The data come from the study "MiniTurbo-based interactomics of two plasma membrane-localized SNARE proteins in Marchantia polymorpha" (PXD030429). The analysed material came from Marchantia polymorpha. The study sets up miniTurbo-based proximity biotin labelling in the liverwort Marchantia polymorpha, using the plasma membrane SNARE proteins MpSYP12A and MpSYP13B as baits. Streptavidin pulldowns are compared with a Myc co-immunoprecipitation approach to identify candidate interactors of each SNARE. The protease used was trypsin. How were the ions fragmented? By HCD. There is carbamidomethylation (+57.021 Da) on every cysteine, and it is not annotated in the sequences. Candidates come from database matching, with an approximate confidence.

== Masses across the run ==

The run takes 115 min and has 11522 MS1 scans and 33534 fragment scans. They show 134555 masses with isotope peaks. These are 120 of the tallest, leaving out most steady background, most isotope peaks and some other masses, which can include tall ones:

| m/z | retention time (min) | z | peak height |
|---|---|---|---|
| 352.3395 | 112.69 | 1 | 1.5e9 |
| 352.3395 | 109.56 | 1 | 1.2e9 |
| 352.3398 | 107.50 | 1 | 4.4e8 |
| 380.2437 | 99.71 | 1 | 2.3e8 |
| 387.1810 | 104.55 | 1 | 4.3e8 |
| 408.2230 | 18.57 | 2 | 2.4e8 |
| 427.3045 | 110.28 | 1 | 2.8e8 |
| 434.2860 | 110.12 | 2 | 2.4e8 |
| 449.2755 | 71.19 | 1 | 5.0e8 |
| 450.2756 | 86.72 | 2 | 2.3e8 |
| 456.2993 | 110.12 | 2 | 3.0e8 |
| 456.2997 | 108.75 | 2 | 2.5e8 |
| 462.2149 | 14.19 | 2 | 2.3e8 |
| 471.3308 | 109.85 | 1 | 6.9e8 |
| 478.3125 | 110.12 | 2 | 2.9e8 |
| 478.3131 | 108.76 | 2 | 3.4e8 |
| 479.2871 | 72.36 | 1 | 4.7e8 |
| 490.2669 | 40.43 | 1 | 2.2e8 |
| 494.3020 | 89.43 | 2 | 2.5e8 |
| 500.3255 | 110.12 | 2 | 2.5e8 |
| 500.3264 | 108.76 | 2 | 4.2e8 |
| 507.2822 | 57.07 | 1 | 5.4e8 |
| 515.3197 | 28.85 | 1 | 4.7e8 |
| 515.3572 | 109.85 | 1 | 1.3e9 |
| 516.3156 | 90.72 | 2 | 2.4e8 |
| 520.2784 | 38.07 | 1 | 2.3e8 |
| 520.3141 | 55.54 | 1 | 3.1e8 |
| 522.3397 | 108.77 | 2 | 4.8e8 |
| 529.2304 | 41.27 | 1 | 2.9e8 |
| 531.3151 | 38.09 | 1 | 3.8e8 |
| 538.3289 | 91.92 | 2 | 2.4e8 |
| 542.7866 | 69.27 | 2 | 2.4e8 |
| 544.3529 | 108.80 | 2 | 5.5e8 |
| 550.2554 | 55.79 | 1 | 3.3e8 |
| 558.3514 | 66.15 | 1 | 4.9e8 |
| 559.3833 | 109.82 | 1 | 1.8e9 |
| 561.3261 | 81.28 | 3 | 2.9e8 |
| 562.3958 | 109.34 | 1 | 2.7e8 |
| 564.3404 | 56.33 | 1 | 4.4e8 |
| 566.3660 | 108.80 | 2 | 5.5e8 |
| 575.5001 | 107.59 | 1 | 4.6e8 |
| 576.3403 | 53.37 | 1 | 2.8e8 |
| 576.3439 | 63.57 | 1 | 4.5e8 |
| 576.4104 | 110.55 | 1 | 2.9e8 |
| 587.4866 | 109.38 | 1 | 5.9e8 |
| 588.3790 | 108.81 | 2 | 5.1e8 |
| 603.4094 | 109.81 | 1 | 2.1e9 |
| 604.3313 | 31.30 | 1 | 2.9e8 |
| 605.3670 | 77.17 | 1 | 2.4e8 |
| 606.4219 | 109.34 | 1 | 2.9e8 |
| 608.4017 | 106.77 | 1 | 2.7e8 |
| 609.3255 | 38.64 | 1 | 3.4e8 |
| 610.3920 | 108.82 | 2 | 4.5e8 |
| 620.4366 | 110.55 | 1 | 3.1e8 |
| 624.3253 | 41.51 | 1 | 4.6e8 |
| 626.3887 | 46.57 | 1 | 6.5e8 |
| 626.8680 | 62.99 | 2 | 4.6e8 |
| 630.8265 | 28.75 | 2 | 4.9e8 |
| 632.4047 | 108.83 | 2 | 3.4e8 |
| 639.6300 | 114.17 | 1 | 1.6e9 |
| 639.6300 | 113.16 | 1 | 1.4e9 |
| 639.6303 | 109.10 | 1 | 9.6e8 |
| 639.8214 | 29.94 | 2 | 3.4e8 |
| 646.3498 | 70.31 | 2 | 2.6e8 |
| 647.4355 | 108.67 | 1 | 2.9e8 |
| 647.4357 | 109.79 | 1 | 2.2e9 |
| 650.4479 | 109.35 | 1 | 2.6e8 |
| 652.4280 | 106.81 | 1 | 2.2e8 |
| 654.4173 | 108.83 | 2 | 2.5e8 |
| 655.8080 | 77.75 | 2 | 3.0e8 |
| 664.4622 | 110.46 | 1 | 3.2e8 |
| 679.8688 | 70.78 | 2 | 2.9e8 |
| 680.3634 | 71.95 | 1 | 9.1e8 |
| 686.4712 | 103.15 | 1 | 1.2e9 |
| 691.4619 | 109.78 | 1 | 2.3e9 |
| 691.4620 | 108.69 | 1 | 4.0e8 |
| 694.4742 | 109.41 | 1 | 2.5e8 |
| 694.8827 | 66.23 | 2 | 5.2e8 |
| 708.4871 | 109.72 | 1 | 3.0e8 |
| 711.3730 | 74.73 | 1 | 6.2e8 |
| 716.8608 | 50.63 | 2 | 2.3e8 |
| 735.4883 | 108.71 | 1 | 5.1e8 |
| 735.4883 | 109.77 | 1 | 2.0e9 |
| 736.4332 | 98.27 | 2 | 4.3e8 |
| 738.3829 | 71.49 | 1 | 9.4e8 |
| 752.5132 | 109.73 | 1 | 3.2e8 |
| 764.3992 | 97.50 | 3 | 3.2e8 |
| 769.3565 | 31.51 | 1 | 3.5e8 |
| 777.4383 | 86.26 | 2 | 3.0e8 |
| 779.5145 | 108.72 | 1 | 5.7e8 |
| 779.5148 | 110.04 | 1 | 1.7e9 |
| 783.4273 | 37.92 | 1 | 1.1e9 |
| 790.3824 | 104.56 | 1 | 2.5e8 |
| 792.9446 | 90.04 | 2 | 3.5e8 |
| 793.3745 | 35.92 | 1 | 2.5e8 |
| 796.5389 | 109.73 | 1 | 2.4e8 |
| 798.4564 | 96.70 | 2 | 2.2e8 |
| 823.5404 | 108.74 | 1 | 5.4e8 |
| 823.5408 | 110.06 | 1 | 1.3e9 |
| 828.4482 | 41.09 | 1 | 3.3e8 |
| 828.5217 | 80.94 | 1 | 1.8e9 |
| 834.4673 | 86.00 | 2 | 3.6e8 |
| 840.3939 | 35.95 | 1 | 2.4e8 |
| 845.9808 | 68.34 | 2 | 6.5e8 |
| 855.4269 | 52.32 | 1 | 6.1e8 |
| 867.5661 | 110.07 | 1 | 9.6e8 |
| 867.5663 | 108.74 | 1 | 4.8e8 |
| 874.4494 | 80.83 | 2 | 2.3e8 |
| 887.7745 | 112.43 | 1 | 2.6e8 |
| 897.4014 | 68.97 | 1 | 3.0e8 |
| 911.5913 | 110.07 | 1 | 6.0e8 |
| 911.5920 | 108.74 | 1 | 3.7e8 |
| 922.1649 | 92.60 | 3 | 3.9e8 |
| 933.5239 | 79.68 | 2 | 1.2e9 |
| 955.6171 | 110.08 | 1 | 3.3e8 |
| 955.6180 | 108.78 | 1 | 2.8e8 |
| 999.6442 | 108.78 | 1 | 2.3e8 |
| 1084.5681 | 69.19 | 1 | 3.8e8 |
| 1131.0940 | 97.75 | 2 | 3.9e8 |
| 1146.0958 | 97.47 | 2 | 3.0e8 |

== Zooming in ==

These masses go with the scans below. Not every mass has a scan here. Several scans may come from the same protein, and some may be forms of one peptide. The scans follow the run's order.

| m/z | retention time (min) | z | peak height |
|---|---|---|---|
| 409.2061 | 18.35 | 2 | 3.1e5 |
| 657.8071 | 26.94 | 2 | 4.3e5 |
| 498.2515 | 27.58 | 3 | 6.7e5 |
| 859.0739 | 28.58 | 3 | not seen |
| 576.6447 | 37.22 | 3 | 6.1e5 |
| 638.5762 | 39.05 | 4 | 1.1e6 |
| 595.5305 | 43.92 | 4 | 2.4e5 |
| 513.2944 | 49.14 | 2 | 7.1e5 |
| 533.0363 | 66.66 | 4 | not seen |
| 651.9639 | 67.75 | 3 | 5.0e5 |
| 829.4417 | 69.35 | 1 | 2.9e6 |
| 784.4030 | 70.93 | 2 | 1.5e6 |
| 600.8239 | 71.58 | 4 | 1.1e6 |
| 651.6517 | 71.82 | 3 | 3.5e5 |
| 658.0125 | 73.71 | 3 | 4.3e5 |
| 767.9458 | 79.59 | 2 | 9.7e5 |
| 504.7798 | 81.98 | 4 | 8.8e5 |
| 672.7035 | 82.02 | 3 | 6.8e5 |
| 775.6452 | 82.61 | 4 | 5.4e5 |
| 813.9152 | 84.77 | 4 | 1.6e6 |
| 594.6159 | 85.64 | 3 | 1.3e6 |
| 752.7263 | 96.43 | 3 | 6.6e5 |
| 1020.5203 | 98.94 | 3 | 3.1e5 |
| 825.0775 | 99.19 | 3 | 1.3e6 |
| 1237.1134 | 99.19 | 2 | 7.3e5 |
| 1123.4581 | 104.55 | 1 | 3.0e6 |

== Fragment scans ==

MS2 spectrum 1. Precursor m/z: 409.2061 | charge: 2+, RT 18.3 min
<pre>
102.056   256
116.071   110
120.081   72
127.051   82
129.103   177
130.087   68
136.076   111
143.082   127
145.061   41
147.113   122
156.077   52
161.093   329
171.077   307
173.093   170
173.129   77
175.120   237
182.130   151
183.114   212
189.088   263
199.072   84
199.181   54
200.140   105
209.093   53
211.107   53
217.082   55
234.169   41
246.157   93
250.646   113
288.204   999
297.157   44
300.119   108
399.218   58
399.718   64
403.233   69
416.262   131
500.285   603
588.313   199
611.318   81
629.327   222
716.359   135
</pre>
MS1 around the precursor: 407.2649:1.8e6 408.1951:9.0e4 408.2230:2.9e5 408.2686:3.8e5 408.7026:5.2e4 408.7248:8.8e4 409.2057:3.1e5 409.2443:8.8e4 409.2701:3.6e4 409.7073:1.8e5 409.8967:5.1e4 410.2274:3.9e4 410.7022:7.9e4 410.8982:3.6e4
Assignments: {"y_1 +R": 175.120, "y_2 +L": 288.204, "y_3 +D": 403.233, "y_4 +P": 500.285, "y_4++": 250.646, "y_5 +E": 629.327, "y_6 +S": 716.359, "b_2 +TS": 189.088, "y_5-H2O": 611.318, "b_2-H2O": 171.077, "b_3-H2O": 300.119, "a_2": 161.093, "internal SE-H2O": 199.072, "internal SE": 217.082, "immonium E": 102.056}
Assignment: TSEPDLR
Match confidence: 0.99

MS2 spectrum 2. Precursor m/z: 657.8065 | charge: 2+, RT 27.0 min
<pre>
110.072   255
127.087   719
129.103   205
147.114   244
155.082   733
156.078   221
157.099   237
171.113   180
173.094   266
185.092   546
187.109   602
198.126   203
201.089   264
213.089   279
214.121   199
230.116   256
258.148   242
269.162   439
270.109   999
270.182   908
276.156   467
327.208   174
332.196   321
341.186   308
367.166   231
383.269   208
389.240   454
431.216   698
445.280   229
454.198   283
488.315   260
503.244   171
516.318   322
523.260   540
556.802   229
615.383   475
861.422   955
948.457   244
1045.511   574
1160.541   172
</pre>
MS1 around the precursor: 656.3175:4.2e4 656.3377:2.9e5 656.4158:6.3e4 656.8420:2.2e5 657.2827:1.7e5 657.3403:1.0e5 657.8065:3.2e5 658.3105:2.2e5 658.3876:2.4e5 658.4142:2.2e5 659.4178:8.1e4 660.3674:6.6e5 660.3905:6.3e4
Assignments: {"y_2 +PA": 187.109, "y_4 +PG": 341.186, "y_10": 861.422, "y_10++": 431.216, "y_11 +S": 948.457, "y_12 +P": 1045.511, "y_12++": 523.260, "y_13 +D": 1160.541, "b_2 +GP": 155.082, "b_3 +D": 270.109, "b_4 +P": 367.166, "b_5 +S": 454.198, "a_2": 127.087, "internal PS-CO": 157.099, "internal PS": 185.092, "internal PD": 213.089, "immonium H": 110.072}
Assignment: GPDPSPAAHSGPGPA
Match confidence: 0.85

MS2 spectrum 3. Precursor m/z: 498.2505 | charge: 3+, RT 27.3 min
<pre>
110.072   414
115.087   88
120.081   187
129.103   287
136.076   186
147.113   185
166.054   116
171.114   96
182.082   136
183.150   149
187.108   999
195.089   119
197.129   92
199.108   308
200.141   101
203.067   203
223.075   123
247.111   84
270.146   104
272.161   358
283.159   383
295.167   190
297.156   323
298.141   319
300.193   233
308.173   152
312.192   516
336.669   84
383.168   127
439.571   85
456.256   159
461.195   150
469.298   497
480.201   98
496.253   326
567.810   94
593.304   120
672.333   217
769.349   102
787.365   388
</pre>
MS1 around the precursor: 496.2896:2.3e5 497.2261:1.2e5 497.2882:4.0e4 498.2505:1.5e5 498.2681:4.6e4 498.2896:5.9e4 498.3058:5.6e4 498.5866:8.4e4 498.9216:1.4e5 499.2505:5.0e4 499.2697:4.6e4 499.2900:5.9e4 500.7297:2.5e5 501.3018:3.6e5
Assignments: {"y_1 +K": 147.113, "y_4 +HTA": 456.256, "y_6 +SE": 672.333, "y_6++": 336.669, "y_7 +D": 787.365, "b_4": 383.168, "b_5 +L": 496.253, "b_6 +P": 593.304, "b_6++": 297.156, "y_1-H2O": 129.103, "y_2-H2O": 200.141, "y_7-H2O": 769.349, "internal HGL": 308.173, "immonium H": 110.072}
Assignment: STHGLPIDSEHTAK
Match confidence: 0.99

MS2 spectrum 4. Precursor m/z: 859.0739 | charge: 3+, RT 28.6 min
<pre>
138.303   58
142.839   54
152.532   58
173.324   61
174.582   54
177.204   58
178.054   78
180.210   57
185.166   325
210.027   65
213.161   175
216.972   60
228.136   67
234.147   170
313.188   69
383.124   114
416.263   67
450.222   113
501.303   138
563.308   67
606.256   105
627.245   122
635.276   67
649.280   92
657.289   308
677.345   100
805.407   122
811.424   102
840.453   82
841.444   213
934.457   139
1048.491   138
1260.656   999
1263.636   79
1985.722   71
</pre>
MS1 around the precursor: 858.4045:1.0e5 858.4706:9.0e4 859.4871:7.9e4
Assignments: no ion series assigned
Assignment: unassigned

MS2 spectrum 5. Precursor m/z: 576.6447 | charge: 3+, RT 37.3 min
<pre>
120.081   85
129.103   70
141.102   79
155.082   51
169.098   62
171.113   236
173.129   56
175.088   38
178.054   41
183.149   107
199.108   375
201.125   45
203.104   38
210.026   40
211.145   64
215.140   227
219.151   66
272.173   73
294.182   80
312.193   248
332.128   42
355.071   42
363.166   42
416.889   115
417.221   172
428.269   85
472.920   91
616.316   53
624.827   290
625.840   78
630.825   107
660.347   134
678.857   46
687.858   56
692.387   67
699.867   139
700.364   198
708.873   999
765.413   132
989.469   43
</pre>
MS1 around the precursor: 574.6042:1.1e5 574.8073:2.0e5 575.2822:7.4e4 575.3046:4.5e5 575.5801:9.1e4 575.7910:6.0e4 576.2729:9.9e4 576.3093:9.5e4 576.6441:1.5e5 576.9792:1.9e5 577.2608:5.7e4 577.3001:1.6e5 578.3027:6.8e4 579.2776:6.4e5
Assignments: {"y_2 +PR": 272.173, "y_3 +R": 428.269, "y_10++": 624.827, "y_11++ +A": 660.347, "y_12++ +P": 708.873, "y_12+++": 472.920, "y_13++ +L": 765.413, "b_2 +TP": 199.108, "b_3 +L": 312.193, "y_10-NH3++": 616.316, "y_12-H2O++": 699.867, "y_12-NH3++": 700.364, "b_3-H2O": 294.182, "a_2": 171.113, "internal PA-CO": 141.102, "internal PA": 169.098, "internal PL-CO": 183.149, "internal PL": 211.145}
Assignment: TPLPAPPPEREDRPR
Match confidence: 0.90

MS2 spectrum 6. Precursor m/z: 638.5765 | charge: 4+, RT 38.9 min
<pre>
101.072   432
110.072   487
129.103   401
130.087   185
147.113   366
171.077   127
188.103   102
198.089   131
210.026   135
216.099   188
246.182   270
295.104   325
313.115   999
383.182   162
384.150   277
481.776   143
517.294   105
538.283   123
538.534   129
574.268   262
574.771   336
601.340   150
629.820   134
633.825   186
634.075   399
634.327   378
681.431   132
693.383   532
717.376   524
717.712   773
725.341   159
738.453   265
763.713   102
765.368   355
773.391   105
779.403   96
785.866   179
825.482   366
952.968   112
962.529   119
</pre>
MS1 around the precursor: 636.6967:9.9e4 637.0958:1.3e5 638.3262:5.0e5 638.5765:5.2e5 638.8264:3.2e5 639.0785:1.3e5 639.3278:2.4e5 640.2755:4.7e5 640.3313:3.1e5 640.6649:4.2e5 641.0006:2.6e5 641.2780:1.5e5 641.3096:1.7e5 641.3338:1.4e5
Assignments: {"y_1 +K": 147.113, "y_2 +V": 246.182, "y_7": 681.431, "y_8 +G": 738.453, "y_9 +S": 825.482, "y_10++ +H": 481.776, "y_11++ +A": 517.294, "y_13++ +PA": 601.340, "y_15++ +PS": 693.383, "y_22+++": 717.376, "b_2 +QS": 216.099, "y_1-H2O": 129.103, "y_1-NH3": 130.087, "b_2-H2O": 198.089, "b_3-NH3": 313.115, "b_4-NH3": 384.150, "b_11-H2O++": 574.268, "b_16-H2O++": 785.866, "a_1": 101.072, "a_2": 188.103, "prec-H2O++++": 633.825, "prec-NH3++++": 634.075, "immonium H": 110.072, "b_11-H2O++ isotope": 574.771, "prec-NH3++++ isotope": 634.327, "y_22+++ isotope": 717.712}
Assignment: QSNAPQNRGPDPSPAAHSGPGPAIVK selected as M+1
Match confidence: 0.85

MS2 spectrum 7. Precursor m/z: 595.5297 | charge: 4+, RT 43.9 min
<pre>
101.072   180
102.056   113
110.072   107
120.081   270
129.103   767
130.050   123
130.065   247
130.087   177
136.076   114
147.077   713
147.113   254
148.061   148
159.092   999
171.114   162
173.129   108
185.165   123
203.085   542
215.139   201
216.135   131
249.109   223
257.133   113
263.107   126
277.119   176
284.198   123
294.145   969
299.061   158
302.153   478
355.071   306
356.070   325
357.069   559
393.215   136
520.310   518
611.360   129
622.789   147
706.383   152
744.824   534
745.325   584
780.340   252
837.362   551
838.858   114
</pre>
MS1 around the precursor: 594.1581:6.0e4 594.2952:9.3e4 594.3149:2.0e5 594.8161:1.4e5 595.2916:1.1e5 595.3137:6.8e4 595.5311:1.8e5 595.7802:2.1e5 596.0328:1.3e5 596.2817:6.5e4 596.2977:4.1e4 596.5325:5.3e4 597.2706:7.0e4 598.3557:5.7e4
Assignments: no ion series assigned
Assignment: unidentified

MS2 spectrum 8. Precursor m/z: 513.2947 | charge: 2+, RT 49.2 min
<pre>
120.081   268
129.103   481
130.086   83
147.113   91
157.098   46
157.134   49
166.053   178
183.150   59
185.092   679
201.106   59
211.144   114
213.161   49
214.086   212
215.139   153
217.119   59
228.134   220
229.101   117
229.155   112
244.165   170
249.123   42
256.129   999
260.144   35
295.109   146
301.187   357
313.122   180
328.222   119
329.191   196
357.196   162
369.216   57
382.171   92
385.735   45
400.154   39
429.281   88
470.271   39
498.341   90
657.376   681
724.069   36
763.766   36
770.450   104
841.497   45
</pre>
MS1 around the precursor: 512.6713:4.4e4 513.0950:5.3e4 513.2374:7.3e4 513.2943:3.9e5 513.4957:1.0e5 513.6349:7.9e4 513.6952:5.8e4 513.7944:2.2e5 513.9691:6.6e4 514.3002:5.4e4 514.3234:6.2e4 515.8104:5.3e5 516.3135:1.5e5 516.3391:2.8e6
Assignments: {"y_1 +K": 147.113, "y_3 +PG": 301.187, "y_4 +K": 429.281, "y_6 +PM": 657.376, "y_6++": 329.191, "y_7++ +L": 385.735, "y_8 +A": 841.497, "b_2 +[Acetyl]-AA": 185.092, "b_3 +A": 256.129, "b_4 +L": 369.216, "y_1-H2O": 129.103, "y_1-NH3": 130.086, "a_2": 157.098, "a_3": 228.134, "internal LP-CO": 183.150, "internal PM-CO": 201.106, "internal LP": 211.144, "internal PM": 229.101, "internal MK": 260.144, "internal PMK": 357.196}
Assignment: [Acetyl]-AAALPMKPGK
Match confidence: 0.99

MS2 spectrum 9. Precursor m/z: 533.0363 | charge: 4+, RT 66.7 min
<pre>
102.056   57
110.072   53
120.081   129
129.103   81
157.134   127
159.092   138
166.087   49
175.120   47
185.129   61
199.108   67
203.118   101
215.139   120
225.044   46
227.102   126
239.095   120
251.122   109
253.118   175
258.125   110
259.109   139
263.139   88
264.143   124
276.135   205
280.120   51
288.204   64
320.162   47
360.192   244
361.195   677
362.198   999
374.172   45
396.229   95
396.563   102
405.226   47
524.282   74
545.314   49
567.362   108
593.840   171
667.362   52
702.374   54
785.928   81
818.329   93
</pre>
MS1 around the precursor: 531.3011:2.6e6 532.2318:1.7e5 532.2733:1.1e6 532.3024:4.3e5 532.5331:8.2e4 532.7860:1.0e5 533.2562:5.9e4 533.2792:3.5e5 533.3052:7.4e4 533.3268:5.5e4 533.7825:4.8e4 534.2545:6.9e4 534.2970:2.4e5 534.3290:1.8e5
Assignments: {"y_1 +R": 175.120, "y_9++": 545.314, "y_10++ +P": 593.840, "y_10+++": 396.229, "y_14++": 785.928, "y_14+++": 524.282, "b_2 +AL": 185.129, "a_2": 157.134, "immonium E": 102.056, "immonium F": 120.081, "y_10+++ isotope": 396.563}
Assignment: ALPEFPASEPGEKPVTFRR selected as M+1
Match confidence: 0.75

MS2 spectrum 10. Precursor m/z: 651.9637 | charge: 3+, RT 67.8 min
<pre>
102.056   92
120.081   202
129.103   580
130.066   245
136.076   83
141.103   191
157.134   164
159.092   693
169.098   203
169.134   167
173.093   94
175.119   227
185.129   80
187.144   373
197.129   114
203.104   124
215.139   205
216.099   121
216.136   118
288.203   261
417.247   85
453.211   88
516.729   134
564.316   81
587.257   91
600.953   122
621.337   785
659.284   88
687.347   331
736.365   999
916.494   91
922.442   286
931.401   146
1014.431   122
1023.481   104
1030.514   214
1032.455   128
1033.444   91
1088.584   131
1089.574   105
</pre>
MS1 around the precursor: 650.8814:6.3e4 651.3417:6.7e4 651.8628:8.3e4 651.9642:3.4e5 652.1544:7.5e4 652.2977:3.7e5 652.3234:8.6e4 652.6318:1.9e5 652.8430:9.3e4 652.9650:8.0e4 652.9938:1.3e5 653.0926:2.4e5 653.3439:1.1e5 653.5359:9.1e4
Assignments: {"y_1 +R": 175.119, "y_2 +L": 288.203, "y_3 +E": 417.247, "y_4 +F": 564.316, "y_5 +G": 621.337, "y_6 +D": 736.365, "y_7 +W": 922.442, "b_2 +KS": 216.136, "b_6": 659.284, "b_9 +GTN": 931.401, "b_10 +T": 1032.455, "b_10++": 516.729, "y_7-NH3++": 453.211, "b_10-H2O": 1014.431, "internal TN": 216.099, "immonium E": 102.056, "immonium F": 120.081, "immonium W": 159.092}
Assignment: KSPCGEGTNTWDGFELR
Match confidence: 0.99

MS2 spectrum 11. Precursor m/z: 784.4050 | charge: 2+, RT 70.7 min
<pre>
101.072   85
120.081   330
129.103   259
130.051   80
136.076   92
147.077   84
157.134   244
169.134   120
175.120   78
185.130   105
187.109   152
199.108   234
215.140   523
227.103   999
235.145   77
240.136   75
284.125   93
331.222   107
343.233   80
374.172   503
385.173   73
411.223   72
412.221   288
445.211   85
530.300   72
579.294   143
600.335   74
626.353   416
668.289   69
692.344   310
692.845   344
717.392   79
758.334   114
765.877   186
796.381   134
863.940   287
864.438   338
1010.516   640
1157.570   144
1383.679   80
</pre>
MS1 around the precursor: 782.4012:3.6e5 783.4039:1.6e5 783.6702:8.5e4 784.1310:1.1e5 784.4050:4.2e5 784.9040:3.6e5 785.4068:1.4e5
Assignments: {"y_2 +PV": 215.140, "y_3 +K": 343.233, "y_6 +PGE": 626.353, "y_10": 1010.516, "y_11 +F": 1157.570, "y_11++": 579.294, "y_13 +PE": 1383.679, "y_13++": 692.344, "b_2 +AL": 185.130, "b_4 +PE": 411.223, "a_2": 157.134, "internal EPG": 284.125, "internal PEF": 374.172, "internal PASE": 385.173, "internal PGEK": 412.221, "internal EFPA": 445.211, "immonium F": 120.081, "y_13++ isotope": 692.845}
Assignment: ALPEFPASEPGEKPV
Match confidence: 0.90

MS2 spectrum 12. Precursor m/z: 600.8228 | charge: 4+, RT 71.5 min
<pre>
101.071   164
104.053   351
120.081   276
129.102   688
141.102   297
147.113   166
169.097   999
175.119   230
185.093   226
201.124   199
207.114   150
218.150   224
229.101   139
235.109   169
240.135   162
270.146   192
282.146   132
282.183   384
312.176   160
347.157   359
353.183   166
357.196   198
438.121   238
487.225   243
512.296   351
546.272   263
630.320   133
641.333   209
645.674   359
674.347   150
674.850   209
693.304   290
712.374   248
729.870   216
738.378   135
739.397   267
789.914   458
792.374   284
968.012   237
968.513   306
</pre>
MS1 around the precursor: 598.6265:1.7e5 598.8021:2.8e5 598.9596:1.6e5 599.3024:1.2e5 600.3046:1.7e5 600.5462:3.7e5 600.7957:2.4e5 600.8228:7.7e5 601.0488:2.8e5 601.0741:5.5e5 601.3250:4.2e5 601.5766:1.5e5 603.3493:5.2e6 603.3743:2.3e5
Assignments: {"y_1 +R": 175.119, "y_2 +H": 312.176, "y_4 +TV": 512.296, "y_5 +E": 641.333, "y_6 +A": 712.374, "y_15++": 789.914, "y_18++ +PMK": 968.012, "y_18+++": 645.674, "y_21+++ +PAL": 739.397, "b_2 +[Acetyl]-AA": 185.093, "b_3 +P": 282.146, "b_4 +A": 353.183, "b_19+++": 630.320, "internal APA": 240.135, "internal PAL": 282.183, "internal PMK": 357.196, "immonium M": 104.053, "y_18++ isotope": 968.513}
Assignment: [Acetyl]-AAPALPMKPGKVGVEEAAETVHR
Match confidence: 0.90

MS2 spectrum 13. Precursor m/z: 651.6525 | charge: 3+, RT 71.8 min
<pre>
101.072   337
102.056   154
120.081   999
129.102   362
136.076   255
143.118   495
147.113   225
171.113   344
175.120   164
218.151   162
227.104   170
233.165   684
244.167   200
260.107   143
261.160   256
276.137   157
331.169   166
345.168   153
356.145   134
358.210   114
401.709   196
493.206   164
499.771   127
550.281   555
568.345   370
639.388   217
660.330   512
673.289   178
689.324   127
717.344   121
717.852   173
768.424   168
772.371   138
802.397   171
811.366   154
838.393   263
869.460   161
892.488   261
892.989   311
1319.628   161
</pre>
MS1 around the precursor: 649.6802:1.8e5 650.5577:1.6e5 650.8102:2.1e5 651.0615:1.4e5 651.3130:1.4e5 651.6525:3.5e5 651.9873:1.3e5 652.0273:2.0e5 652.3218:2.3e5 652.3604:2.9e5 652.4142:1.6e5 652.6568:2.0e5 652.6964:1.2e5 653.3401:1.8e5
Assignments: {"y_1 +K": 147.113, "y_2 +A": 218.151, "y_11": 1319.628, "y_11++": 660.330, "y_12++ +N": 717.344, "b_2 +LF": 261.160, "y_1-H2O": 129.102, "y_14-NH3++": 838.393, "a_2": 233.165, "internal PEE": 356.145, "immonium Q": 101.072, "immonium E": 102.056, "immonium F": 120.081, "y_12++ isotope": 717.852}
Assignment: LFQMNPEEDNEKFLAK
Match confidence: 0.90

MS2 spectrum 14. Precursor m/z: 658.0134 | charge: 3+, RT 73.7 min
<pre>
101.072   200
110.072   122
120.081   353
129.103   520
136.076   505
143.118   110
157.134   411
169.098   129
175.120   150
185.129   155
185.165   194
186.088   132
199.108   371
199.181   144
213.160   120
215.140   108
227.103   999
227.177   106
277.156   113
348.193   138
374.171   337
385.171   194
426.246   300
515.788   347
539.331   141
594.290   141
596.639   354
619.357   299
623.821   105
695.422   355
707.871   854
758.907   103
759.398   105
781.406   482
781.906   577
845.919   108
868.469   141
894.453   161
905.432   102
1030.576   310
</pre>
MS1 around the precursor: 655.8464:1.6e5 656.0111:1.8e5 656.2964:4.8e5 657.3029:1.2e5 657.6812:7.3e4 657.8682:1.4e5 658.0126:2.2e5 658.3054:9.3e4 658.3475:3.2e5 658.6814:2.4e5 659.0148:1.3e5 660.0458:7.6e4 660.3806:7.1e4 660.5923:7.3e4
Compared with scan 11, this peptide measures about 404.22 Da heavier. Shared peaks include scan 11's b_2. Moved by the same mass, divided by the ion's charge: that scan's y_2 to 619.357 (y_5 here), y_6 to 1030.576 (y_9 here), y_11++ to 781.406 (y_14++ here), y_13++ to 894.453 (y_16++ here).
Assignments: {"y_1 +R": 175.120, "y_5": 619.357, "y_9": 1030.576, "y_9++": 515.788, "y_11++ +SE": 623.821, "y_13++ +PA": 707.871, "y_14++ +F": 781.406, "y_15++ +E": 845.919, "y_16++ +P": 894.453, "y_16+++": 596.639, "b_2 +AL": 185.129, "a_2": 157.134, "internal VTF": 348.193, "internal PEF": 374.171, "internal PASE": 385.171, "immonium F": 120.081, "y_14++ isotope": 781.906}
Assignment: ALPEFPASEPGEKPVTFR
Match confidence: 0.90

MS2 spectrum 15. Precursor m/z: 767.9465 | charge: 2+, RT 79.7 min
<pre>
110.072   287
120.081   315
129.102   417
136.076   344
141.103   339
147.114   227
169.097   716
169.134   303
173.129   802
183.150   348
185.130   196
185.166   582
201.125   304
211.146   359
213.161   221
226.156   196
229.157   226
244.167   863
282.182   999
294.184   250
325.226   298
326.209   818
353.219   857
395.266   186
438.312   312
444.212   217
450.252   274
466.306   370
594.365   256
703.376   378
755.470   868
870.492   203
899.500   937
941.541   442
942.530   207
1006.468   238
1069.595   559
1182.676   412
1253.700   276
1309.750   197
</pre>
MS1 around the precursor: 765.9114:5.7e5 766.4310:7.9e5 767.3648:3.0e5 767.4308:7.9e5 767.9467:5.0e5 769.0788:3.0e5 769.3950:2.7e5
Assignments: {"y_1 +K": 147.114, "y_2 +P": 244.167, "y_7": 755.470, "y_8 +D": 870.492, "y_9 +A": 941.541, "y_10 +Q": 1069.595, "y_11 +L": 1182.676, "y_12 +A": 1253.700, "b_2 +AP": 169.097, "b_3 +L": 282.182, "b_4 +A": 353.219, "b_5 +L": 466.306, "b_6 +Q": 594.365, "y_1-H2O": 129.102, "y_2-H2O": 226.156, "a_2": 141.103, "a_4": 325.226, "a_5": 438.312, "internal SL-CO": 173.129, "internal PL-CO": 183.150, "internal LA": 185.130, "internal SL": 201.125, "internal PL": 211.146, "internal PLAL": 395.266}
Assignment: APLALQADPSLTLPK
Match confidence: 0.99

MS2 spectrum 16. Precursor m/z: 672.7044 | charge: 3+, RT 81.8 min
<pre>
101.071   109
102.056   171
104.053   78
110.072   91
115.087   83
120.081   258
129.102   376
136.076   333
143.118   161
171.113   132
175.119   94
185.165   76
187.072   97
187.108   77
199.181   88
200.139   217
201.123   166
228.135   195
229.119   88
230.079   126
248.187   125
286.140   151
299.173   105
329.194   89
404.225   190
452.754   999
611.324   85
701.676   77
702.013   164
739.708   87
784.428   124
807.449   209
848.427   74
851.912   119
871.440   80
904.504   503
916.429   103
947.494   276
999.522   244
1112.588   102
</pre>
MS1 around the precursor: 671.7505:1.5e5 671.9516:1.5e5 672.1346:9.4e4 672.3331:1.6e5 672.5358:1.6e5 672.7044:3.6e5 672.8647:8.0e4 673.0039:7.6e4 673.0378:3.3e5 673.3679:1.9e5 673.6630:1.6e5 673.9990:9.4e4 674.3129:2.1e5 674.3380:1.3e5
Assignments: {"y_1 +R": 175.119, "y_5": 611.324, "y_7 +PV": 807.449, "y_7++": 404.225, "y_8 +P": 904.504, "y_8++": 452.754, "b_9": 999.522, "b_10 +I": 1112.588, "immonium E": 102.056, "immonium M": 104.053, "immonium H": 110.072}
Assignment: KSPMELIAEIPPVEVHAR
Match confidence: 0.90

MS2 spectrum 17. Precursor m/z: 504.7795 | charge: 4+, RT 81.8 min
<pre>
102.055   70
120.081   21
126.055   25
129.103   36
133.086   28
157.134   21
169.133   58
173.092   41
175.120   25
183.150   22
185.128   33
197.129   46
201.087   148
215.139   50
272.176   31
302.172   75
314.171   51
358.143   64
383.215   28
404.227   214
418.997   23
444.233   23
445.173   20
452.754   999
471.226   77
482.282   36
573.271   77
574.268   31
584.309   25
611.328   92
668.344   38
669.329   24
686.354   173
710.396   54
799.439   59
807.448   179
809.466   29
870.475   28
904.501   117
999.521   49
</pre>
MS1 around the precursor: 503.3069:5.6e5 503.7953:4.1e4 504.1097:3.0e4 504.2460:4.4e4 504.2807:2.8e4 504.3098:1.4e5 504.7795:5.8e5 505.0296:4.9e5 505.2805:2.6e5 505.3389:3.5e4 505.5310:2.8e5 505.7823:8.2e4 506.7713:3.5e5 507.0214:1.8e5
Same neutral mass as scan 16, in a different charge state and at about the same time. The peaks in common include that scan's b_9, y_1, y_5, y_7, y_7++, y_8 and y_8++.
Assignments: {"y_1 +R": 175.120, "y_3 +HA": 383.215, "y_4 +V": 482.282, "y_5 +E": 611.328, "y_6 +V": 710.396, "y_7 +P": 807.448, "y_7++": 404.227, "y_8 +P": 904.501, "y_8++": 452.754, "y_8+++": 302.172, "b_4": 444.233, "b_5 +E": 573.271, "b_6 +L": 686.354, "b_7 +I": 799.439, "b_8 +A": 870.475, "b_9 +E": 999.521, "b_6-H2O": 668.344, "b_6-NH3": 669.329, "internal IA-CO": 157.134, "internal PV-CO": 169.133, "internal AE-CO": 173.092, "internal IA": 185.128, "internal PV": 197.129, "internal AE": 201.087, "internal IAE": 314.171, "internal PME": 358.143, "internal SPME": 445.173, "internal PMEL": 471.226, "internal PMELI": 584.309, "immonium E": 102.055}
Assignment: KSPMELIAEIPPVEVHAR
Match confidence: 0.99

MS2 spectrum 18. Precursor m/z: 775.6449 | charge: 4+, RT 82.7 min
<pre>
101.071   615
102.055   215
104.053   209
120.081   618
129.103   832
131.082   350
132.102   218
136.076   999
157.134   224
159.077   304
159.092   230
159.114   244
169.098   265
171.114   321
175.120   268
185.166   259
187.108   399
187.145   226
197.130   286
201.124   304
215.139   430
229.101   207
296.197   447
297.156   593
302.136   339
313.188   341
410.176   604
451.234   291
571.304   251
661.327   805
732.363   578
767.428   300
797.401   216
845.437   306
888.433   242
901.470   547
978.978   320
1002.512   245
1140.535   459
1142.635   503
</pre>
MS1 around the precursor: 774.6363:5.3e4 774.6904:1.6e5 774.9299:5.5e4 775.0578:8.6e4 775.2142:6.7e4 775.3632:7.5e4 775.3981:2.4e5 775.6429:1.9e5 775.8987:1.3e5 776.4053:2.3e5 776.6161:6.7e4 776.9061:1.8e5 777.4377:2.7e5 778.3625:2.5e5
Assignments: {"y_1 +R": 175.120, "y_6": 661.327, "y_7 +A": 732.363, "y_8 +I": 845.437, "y_11++ +PAQ": 571.304, "b_16++": 978.978, "internal PAQ": 297.156, "internal SDV": 302.136, "internal AQI": 313.188, "immonium Q": 101.071, "immonium E": 102.055, "immonium Y": 136.076, "immonium W": 159.092}
Assignment: YSKEELLGYKDEWTTLPAQIAGSDVQR selected as M+2
Match confidence: 0.60

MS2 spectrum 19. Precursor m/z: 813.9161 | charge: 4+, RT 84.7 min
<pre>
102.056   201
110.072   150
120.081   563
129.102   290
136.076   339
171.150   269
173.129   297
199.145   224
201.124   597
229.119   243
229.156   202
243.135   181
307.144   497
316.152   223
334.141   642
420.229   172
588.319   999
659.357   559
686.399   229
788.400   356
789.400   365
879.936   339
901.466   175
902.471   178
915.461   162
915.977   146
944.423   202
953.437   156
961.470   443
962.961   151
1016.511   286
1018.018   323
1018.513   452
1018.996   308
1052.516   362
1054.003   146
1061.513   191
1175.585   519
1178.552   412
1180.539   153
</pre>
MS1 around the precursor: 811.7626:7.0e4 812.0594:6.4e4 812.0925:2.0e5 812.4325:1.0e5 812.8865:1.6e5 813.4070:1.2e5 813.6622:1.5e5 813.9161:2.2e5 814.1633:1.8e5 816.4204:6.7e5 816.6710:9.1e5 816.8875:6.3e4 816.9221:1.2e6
Assignments: {"y_2 +CK": 307.144, "y_3 +I": 420.229, "y_5 +PA": 588.319, "y_6 +A": 659.357, "y_7 +E": 788.400, "y_9 +DL": 1016.511, "b_2 +VV": 199.145, "b_9": 944.423, "b_17++": 879.936, "b_18++ +Y": 961.470, "b_19++ +I": 1018.018, "b_22++ +SLD": 1175.585, "y_1-H2O": 129.102, "b_20-H2O++": 1052.516, "a_2": 171.150, "internal IS-CO": 173.129, "internal IS": 201.124, "internal LD": 229.119, "internal IE": 243.135, "internal SLD": 316.152, "immonium E": 102.056, "immonium H": 110.072, "immonium Y": 136.076, "y_7 isotope": 789.400, "b_19++ isotope": 1018.513}
Assignment: VVACEGGRDPALGHPIEYISLDLEAPAICK selected as M+2
Match confidence: 0.90

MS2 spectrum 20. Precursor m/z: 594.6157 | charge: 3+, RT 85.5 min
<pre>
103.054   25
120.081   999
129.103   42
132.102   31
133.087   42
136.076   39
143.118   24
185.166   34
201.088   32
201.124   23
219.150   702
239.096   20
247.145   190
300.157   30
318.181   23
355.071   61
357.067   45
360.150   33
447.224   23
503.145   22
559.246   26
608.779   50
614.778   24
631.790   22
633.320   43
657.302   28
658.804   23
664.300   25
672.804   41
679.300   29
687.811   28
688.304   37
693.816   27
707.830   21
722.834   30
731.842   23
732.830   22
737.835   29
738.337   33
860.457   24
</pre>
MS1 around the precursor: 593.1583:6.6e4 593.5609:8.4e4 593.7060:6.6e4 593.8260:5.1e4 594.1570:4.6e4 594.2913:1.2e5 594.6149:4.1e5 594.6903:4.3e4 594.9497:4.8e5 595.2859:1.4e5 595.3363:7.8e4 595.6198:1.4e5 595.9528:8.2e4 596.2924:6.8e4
Assignments: no ion series assigned
Assignment: none found

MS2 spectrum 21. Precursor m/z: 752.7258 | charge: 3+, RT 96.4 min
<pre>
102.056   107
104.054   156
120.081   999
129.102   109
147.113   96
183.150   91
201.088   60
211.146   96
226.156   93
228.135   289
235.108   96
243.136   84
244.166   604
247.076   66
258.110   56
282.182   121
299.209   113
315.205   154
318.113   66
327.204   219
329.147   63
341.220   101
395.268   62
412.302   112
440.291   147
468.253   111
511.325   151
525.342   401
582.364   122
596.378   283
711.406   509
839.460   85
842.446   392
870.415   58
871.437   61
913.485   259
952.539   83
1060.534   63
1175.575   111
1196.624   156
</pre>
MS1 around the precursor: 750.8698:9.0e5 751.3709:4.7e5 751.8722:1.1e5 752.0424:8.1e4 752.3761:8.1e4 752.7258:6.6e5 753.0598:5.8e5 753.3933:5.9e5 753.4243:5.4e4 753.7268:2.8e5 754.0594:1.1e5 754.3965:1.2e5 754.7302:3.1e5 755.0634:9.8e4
Assignments: {"y_1 +K": 147.113, "y_2 +P": 244.166, "y_3 +A": 315.205, "y_5 +PL": 525.342, "y_6 +A": 596.378, "y_8 +MD": 842.446, "y_9 +A": 913.485, "y_11 +DF": 1175.575, "b_3 +AGV": 228.135, "b_4 +V": 327.204, "b_5 +L": 440.291, "b_6 +A": 511.325, "b_7 +A": 582.364, "b_8 +E": 711.406, "b_9 +Q": 839.460, "b_10 +L": 952.539, "b_12 +ED": 1196.624, "y_1-H2O": 129.102, "y_2-H2O": 226.156, "a_4": 299.209, "internal PL-CO": 183.150, "internal AE": 201.088, "internal PL": 211.146, "internal LE": 243.136, "internal MD": 247.076, "internal EQ": 258.110, "internal APL": 282.182, "internal AMD": 318.113, "internal AEQ": 329.147, "immonium E": 102.056, "immonium M": 104.054, "immonium F": 120.081}
Assignment: AGVVLAAEQLEDFAMDAPLAPK
Match confidence: 0.99

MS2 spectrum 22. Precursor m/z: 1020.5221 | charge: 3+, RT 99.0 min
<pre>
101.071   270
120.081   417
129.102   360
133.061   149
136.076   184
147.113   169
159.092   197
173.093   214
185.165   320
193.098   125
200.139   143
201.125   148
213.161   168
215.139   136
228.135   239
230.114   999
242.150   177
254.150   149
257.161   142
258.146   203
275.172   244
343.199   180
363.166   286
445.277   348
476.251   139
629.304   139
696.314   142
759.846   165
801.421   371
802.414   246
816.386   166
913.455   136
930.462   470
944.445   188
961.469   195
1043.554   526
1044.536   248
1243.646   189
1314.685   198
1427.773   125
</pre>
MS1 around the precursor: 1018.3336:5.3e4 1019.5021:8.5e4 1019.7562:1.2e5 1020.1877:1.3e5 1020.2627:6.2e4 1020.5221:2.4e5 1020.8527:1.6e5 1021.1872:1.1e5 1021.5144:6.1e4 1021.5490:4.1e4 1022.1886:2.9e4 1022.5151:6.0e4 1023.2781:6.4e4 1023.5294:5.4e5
Assignments: no ion series assigned
Assignment: unidentified

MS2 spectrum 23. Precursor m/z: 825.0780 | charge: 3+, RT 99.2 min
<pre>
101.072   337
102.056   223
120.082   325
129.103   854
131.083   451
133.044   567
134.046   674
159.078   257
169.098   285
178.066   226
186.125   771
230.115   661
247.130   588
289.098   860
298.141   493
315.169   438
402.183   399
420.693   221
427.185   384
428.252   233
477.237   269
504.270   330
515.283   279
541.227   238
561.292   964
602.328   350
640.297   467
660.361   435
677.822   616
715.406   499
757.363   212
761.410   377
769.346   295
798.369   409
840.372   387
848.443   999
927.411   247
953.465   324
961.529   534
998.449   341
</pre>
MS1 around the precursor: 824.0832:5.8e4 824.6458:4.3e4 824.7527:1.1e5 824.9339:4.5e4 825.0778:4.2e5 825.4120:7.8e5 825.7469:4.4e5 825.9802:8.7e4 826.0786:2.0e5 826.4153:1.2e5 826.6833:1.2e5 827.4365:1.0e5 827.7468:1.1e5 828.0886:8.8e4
Assignments: {"y_1 +D": 134.046, "y_2 +L": 247.130, "y_4 +KE": 504.270, "y_5 +G": 561.292, "y_6 +V": 660.361, "y_7 +T": 761.410, "y_8 +S": 848.443, "y_9 +L": 961.529, "b_2 +SA": 159.078, "b_8": 798.369, "b_9 +E": 927.411, "b_10 +A": 998.449, "a_2": 131.083, "internal PAE": 298.141, "internal GKE": 315.169, "internal LCQ": 402.183, "internal PAEE": 427.185, "internal GKEL": 428.252, "internal PAEEN": 541.227, "internal PAEENV": 640.297, "immonium Q": 101.072, "immonium E": 102.056, "immonium C(cam)": 133.044}
Assignment: SAPAEENVEALCQLLSTVGKELD
Match confidence: 0.99

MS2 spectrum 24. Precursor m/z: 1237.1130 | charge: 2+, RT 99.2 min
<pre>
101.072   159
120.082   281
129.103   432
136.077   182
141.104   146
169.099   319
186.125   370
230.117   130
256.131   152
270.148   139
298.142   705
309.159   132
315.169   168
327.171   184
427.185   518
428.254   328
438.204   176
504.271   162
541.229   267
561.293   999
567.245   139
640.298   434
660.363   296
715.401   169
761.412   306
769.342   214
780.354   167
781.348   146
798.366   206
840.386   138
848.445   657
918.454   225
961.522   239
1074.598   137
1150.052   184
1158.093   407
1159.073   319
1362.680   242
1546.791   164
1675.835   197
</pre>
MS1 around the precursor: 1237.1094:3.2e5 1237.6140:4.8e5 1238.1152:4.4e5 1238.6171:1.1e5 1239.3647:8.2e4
The same neutral mass as scan 23, in a different charge state and at about the same time. Shared peaks include scan 23's b_8, y_4, y_5, y_6, y_7, y_8 and y_9.
Assignments: {"y_4": 504.271, "y_5 +G": 561.293, "y_6 +V": 660.363, "y_7 +T": 761.412, "y_8 +S": 848.445, "y_9 +L": 961.522, "y_10 +L": 1074.598, "y_12 +CQ": 1362.680, "y_14 +AL": 1546.791, "y_15 +E": 1675.835, "y_21++": 1158.093, "b_3 +SAP": 256.131, "b_4 +A": 327.171, "b_8": 798.366, "b_4-H2O": 309.159, "b_5-H2O": 438.204, "b_6-H2O": 567.245, "b_8-H2O": 780.354, "b_8-NH3": 781.348, "internal AP-CO": 141.104, "internal AP": 169.099, "internal GK": 186.125, "internal PAE": 298.142, "internal GKE": 315.169, "internal PAEE": 427.185, "internal GKEL": 428.254, "internal PAEEN": 541.229, "internal PAEENV": 640.298, "immonium Q": 101.072}
Assignment: SAPAEENVEALCQLLSTVGKELD
Match confidence: 0.99

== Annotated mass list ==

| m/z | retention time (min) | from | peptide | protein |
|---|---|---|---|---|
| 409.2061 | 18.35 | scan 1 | TSEPDLR | MI domain-containing protein (A0A176VG49) |
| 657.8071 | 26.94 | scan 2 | GPDPSPAAHSGPGPA | MI domain-containing protein (A0A176VG49) |
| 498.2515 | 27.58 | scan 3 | STHGLPIDSEHTAK | Zinc finger CHCC-type domain-containing protein (A0A176W1W7) |
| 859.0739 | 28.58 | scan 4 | no label | - |
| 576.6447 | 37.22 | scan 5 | TPLPAPPPEREDRPR | MI domain-containing protein (A0A176VG49) |
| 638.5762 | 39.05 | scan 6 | QSNAPQNRGPDPSPAAHSGPGPAIVK selected as M+1 | MI domain-containing protein (A0A176VG49) |
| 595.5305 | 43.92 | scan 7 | no label | - |
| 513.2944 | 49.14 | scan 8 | [Acetyl]-AAALPMKPGK | a variant or close relative of Small ribosomal subunit protein uS10 domain-containing protein (A0A176W3L7) |
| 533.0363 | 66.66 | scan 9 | ALPEFPASEPGEKPVTFRR selected as M+1 (uncertain) | MI domain-containing protein (A0A176VG49), if the peptide is right |
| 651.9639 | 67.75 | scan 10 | KSPCGEGTNTWDGFELR | Small ribosomal subunit protein uS10 domain-containing protein (A0A176W3L7) |
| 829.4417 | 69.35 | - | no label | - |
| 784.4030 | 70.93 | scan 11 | ALPEFPASEPGEKPV | MI domain-containing protein (A0A176VG49) |
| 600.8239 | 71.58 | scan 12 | [Acetyl]-AAPALPMKPGKVGVEEAAETVHR | Small ribosomal subunit protein uS10 domain-containing protein (A0A176W3L7) |
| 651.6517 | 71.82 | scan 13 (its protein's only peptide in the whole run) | LFQMNPEEDNEKFLAK | ABC transporter domain-containing protein (A0A176W6D1) (rests on one peptide) |
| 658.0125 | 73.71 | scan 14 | ALPEFPASEPGEKPVTFR | MI domain-containing protein (A0A176VG49) |
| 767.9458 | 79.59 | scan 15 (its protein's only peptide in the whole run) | APLALQADPSLTLPK | TRASH domain-containing protein (A0A176WLU8) (rests on one peptide) |
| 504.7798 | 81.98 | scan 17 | KSPMELIAEIPPVEVHAR | Zinc finger CHCC-type domain-containing protein (A0A176W1W7) |
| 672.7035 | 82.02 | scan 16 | KSPMELIAEIPPVEVHAR | Zinc finger CHCC-type domain-containing protein (A0A176W1W7) |
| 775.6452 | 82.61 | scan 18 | YSKEELLGYKDEWTTLPAQIAGSDVQR selected as M+2 (uncertain) | MI domain-containing protein (A0A176VG49), if the peptide is right |
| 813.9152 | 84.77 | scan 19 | VVACEGGRDPALGHPIEYISLDLEAPAICK selected as M+2 | Zinc finger CHCC-type domain-containing protein (A0A176W1W7) |
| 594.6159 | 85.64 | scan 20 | no label | - |
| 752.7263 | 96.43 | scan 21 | AGVVLAAEQLEDFAMDAPLAPK | MI domain-containing protein (A0A176VG49) |
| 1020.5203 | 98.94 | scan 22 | no label | - |
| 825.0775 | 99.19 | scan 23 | SAPAEENVEALCQLLSTVGKELD | MI domain-containing protein (A0A176VG49) |
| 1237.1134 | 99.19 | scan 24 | SAPAEENVEALCQLLSTVGKELD | MI domain-containing protein (A0A176VG49) |
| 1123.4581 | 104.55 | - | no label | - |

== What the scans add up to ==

- Scans 1, 2, 5, 6, 11, 14, 21, 23 and 24: 8 peptides of MI domain-containing protein (AXG93_960s1220, A0A176VG49). These scans cover residues 152-158, 164-178, 202-227, 310-327, 406-428 and 753-774 of its 890 residues. Scans 9 and 18 may belong here too.
- Scans 3, 16, 17 and 19: 3 peptides of Zinc finger CHCC-type domain-containing protein (AXG93_1440s1030, A0A176W1W7). These scans cover residues 42-55 and 63-110 of its 136 residues.
- Scans 8, 10 and 12: 3 peptides of Small ribosomal subunit protein uS10 domain-containing protein (AXG93_4009s1220, A0A176W3L7) or of its close relatives.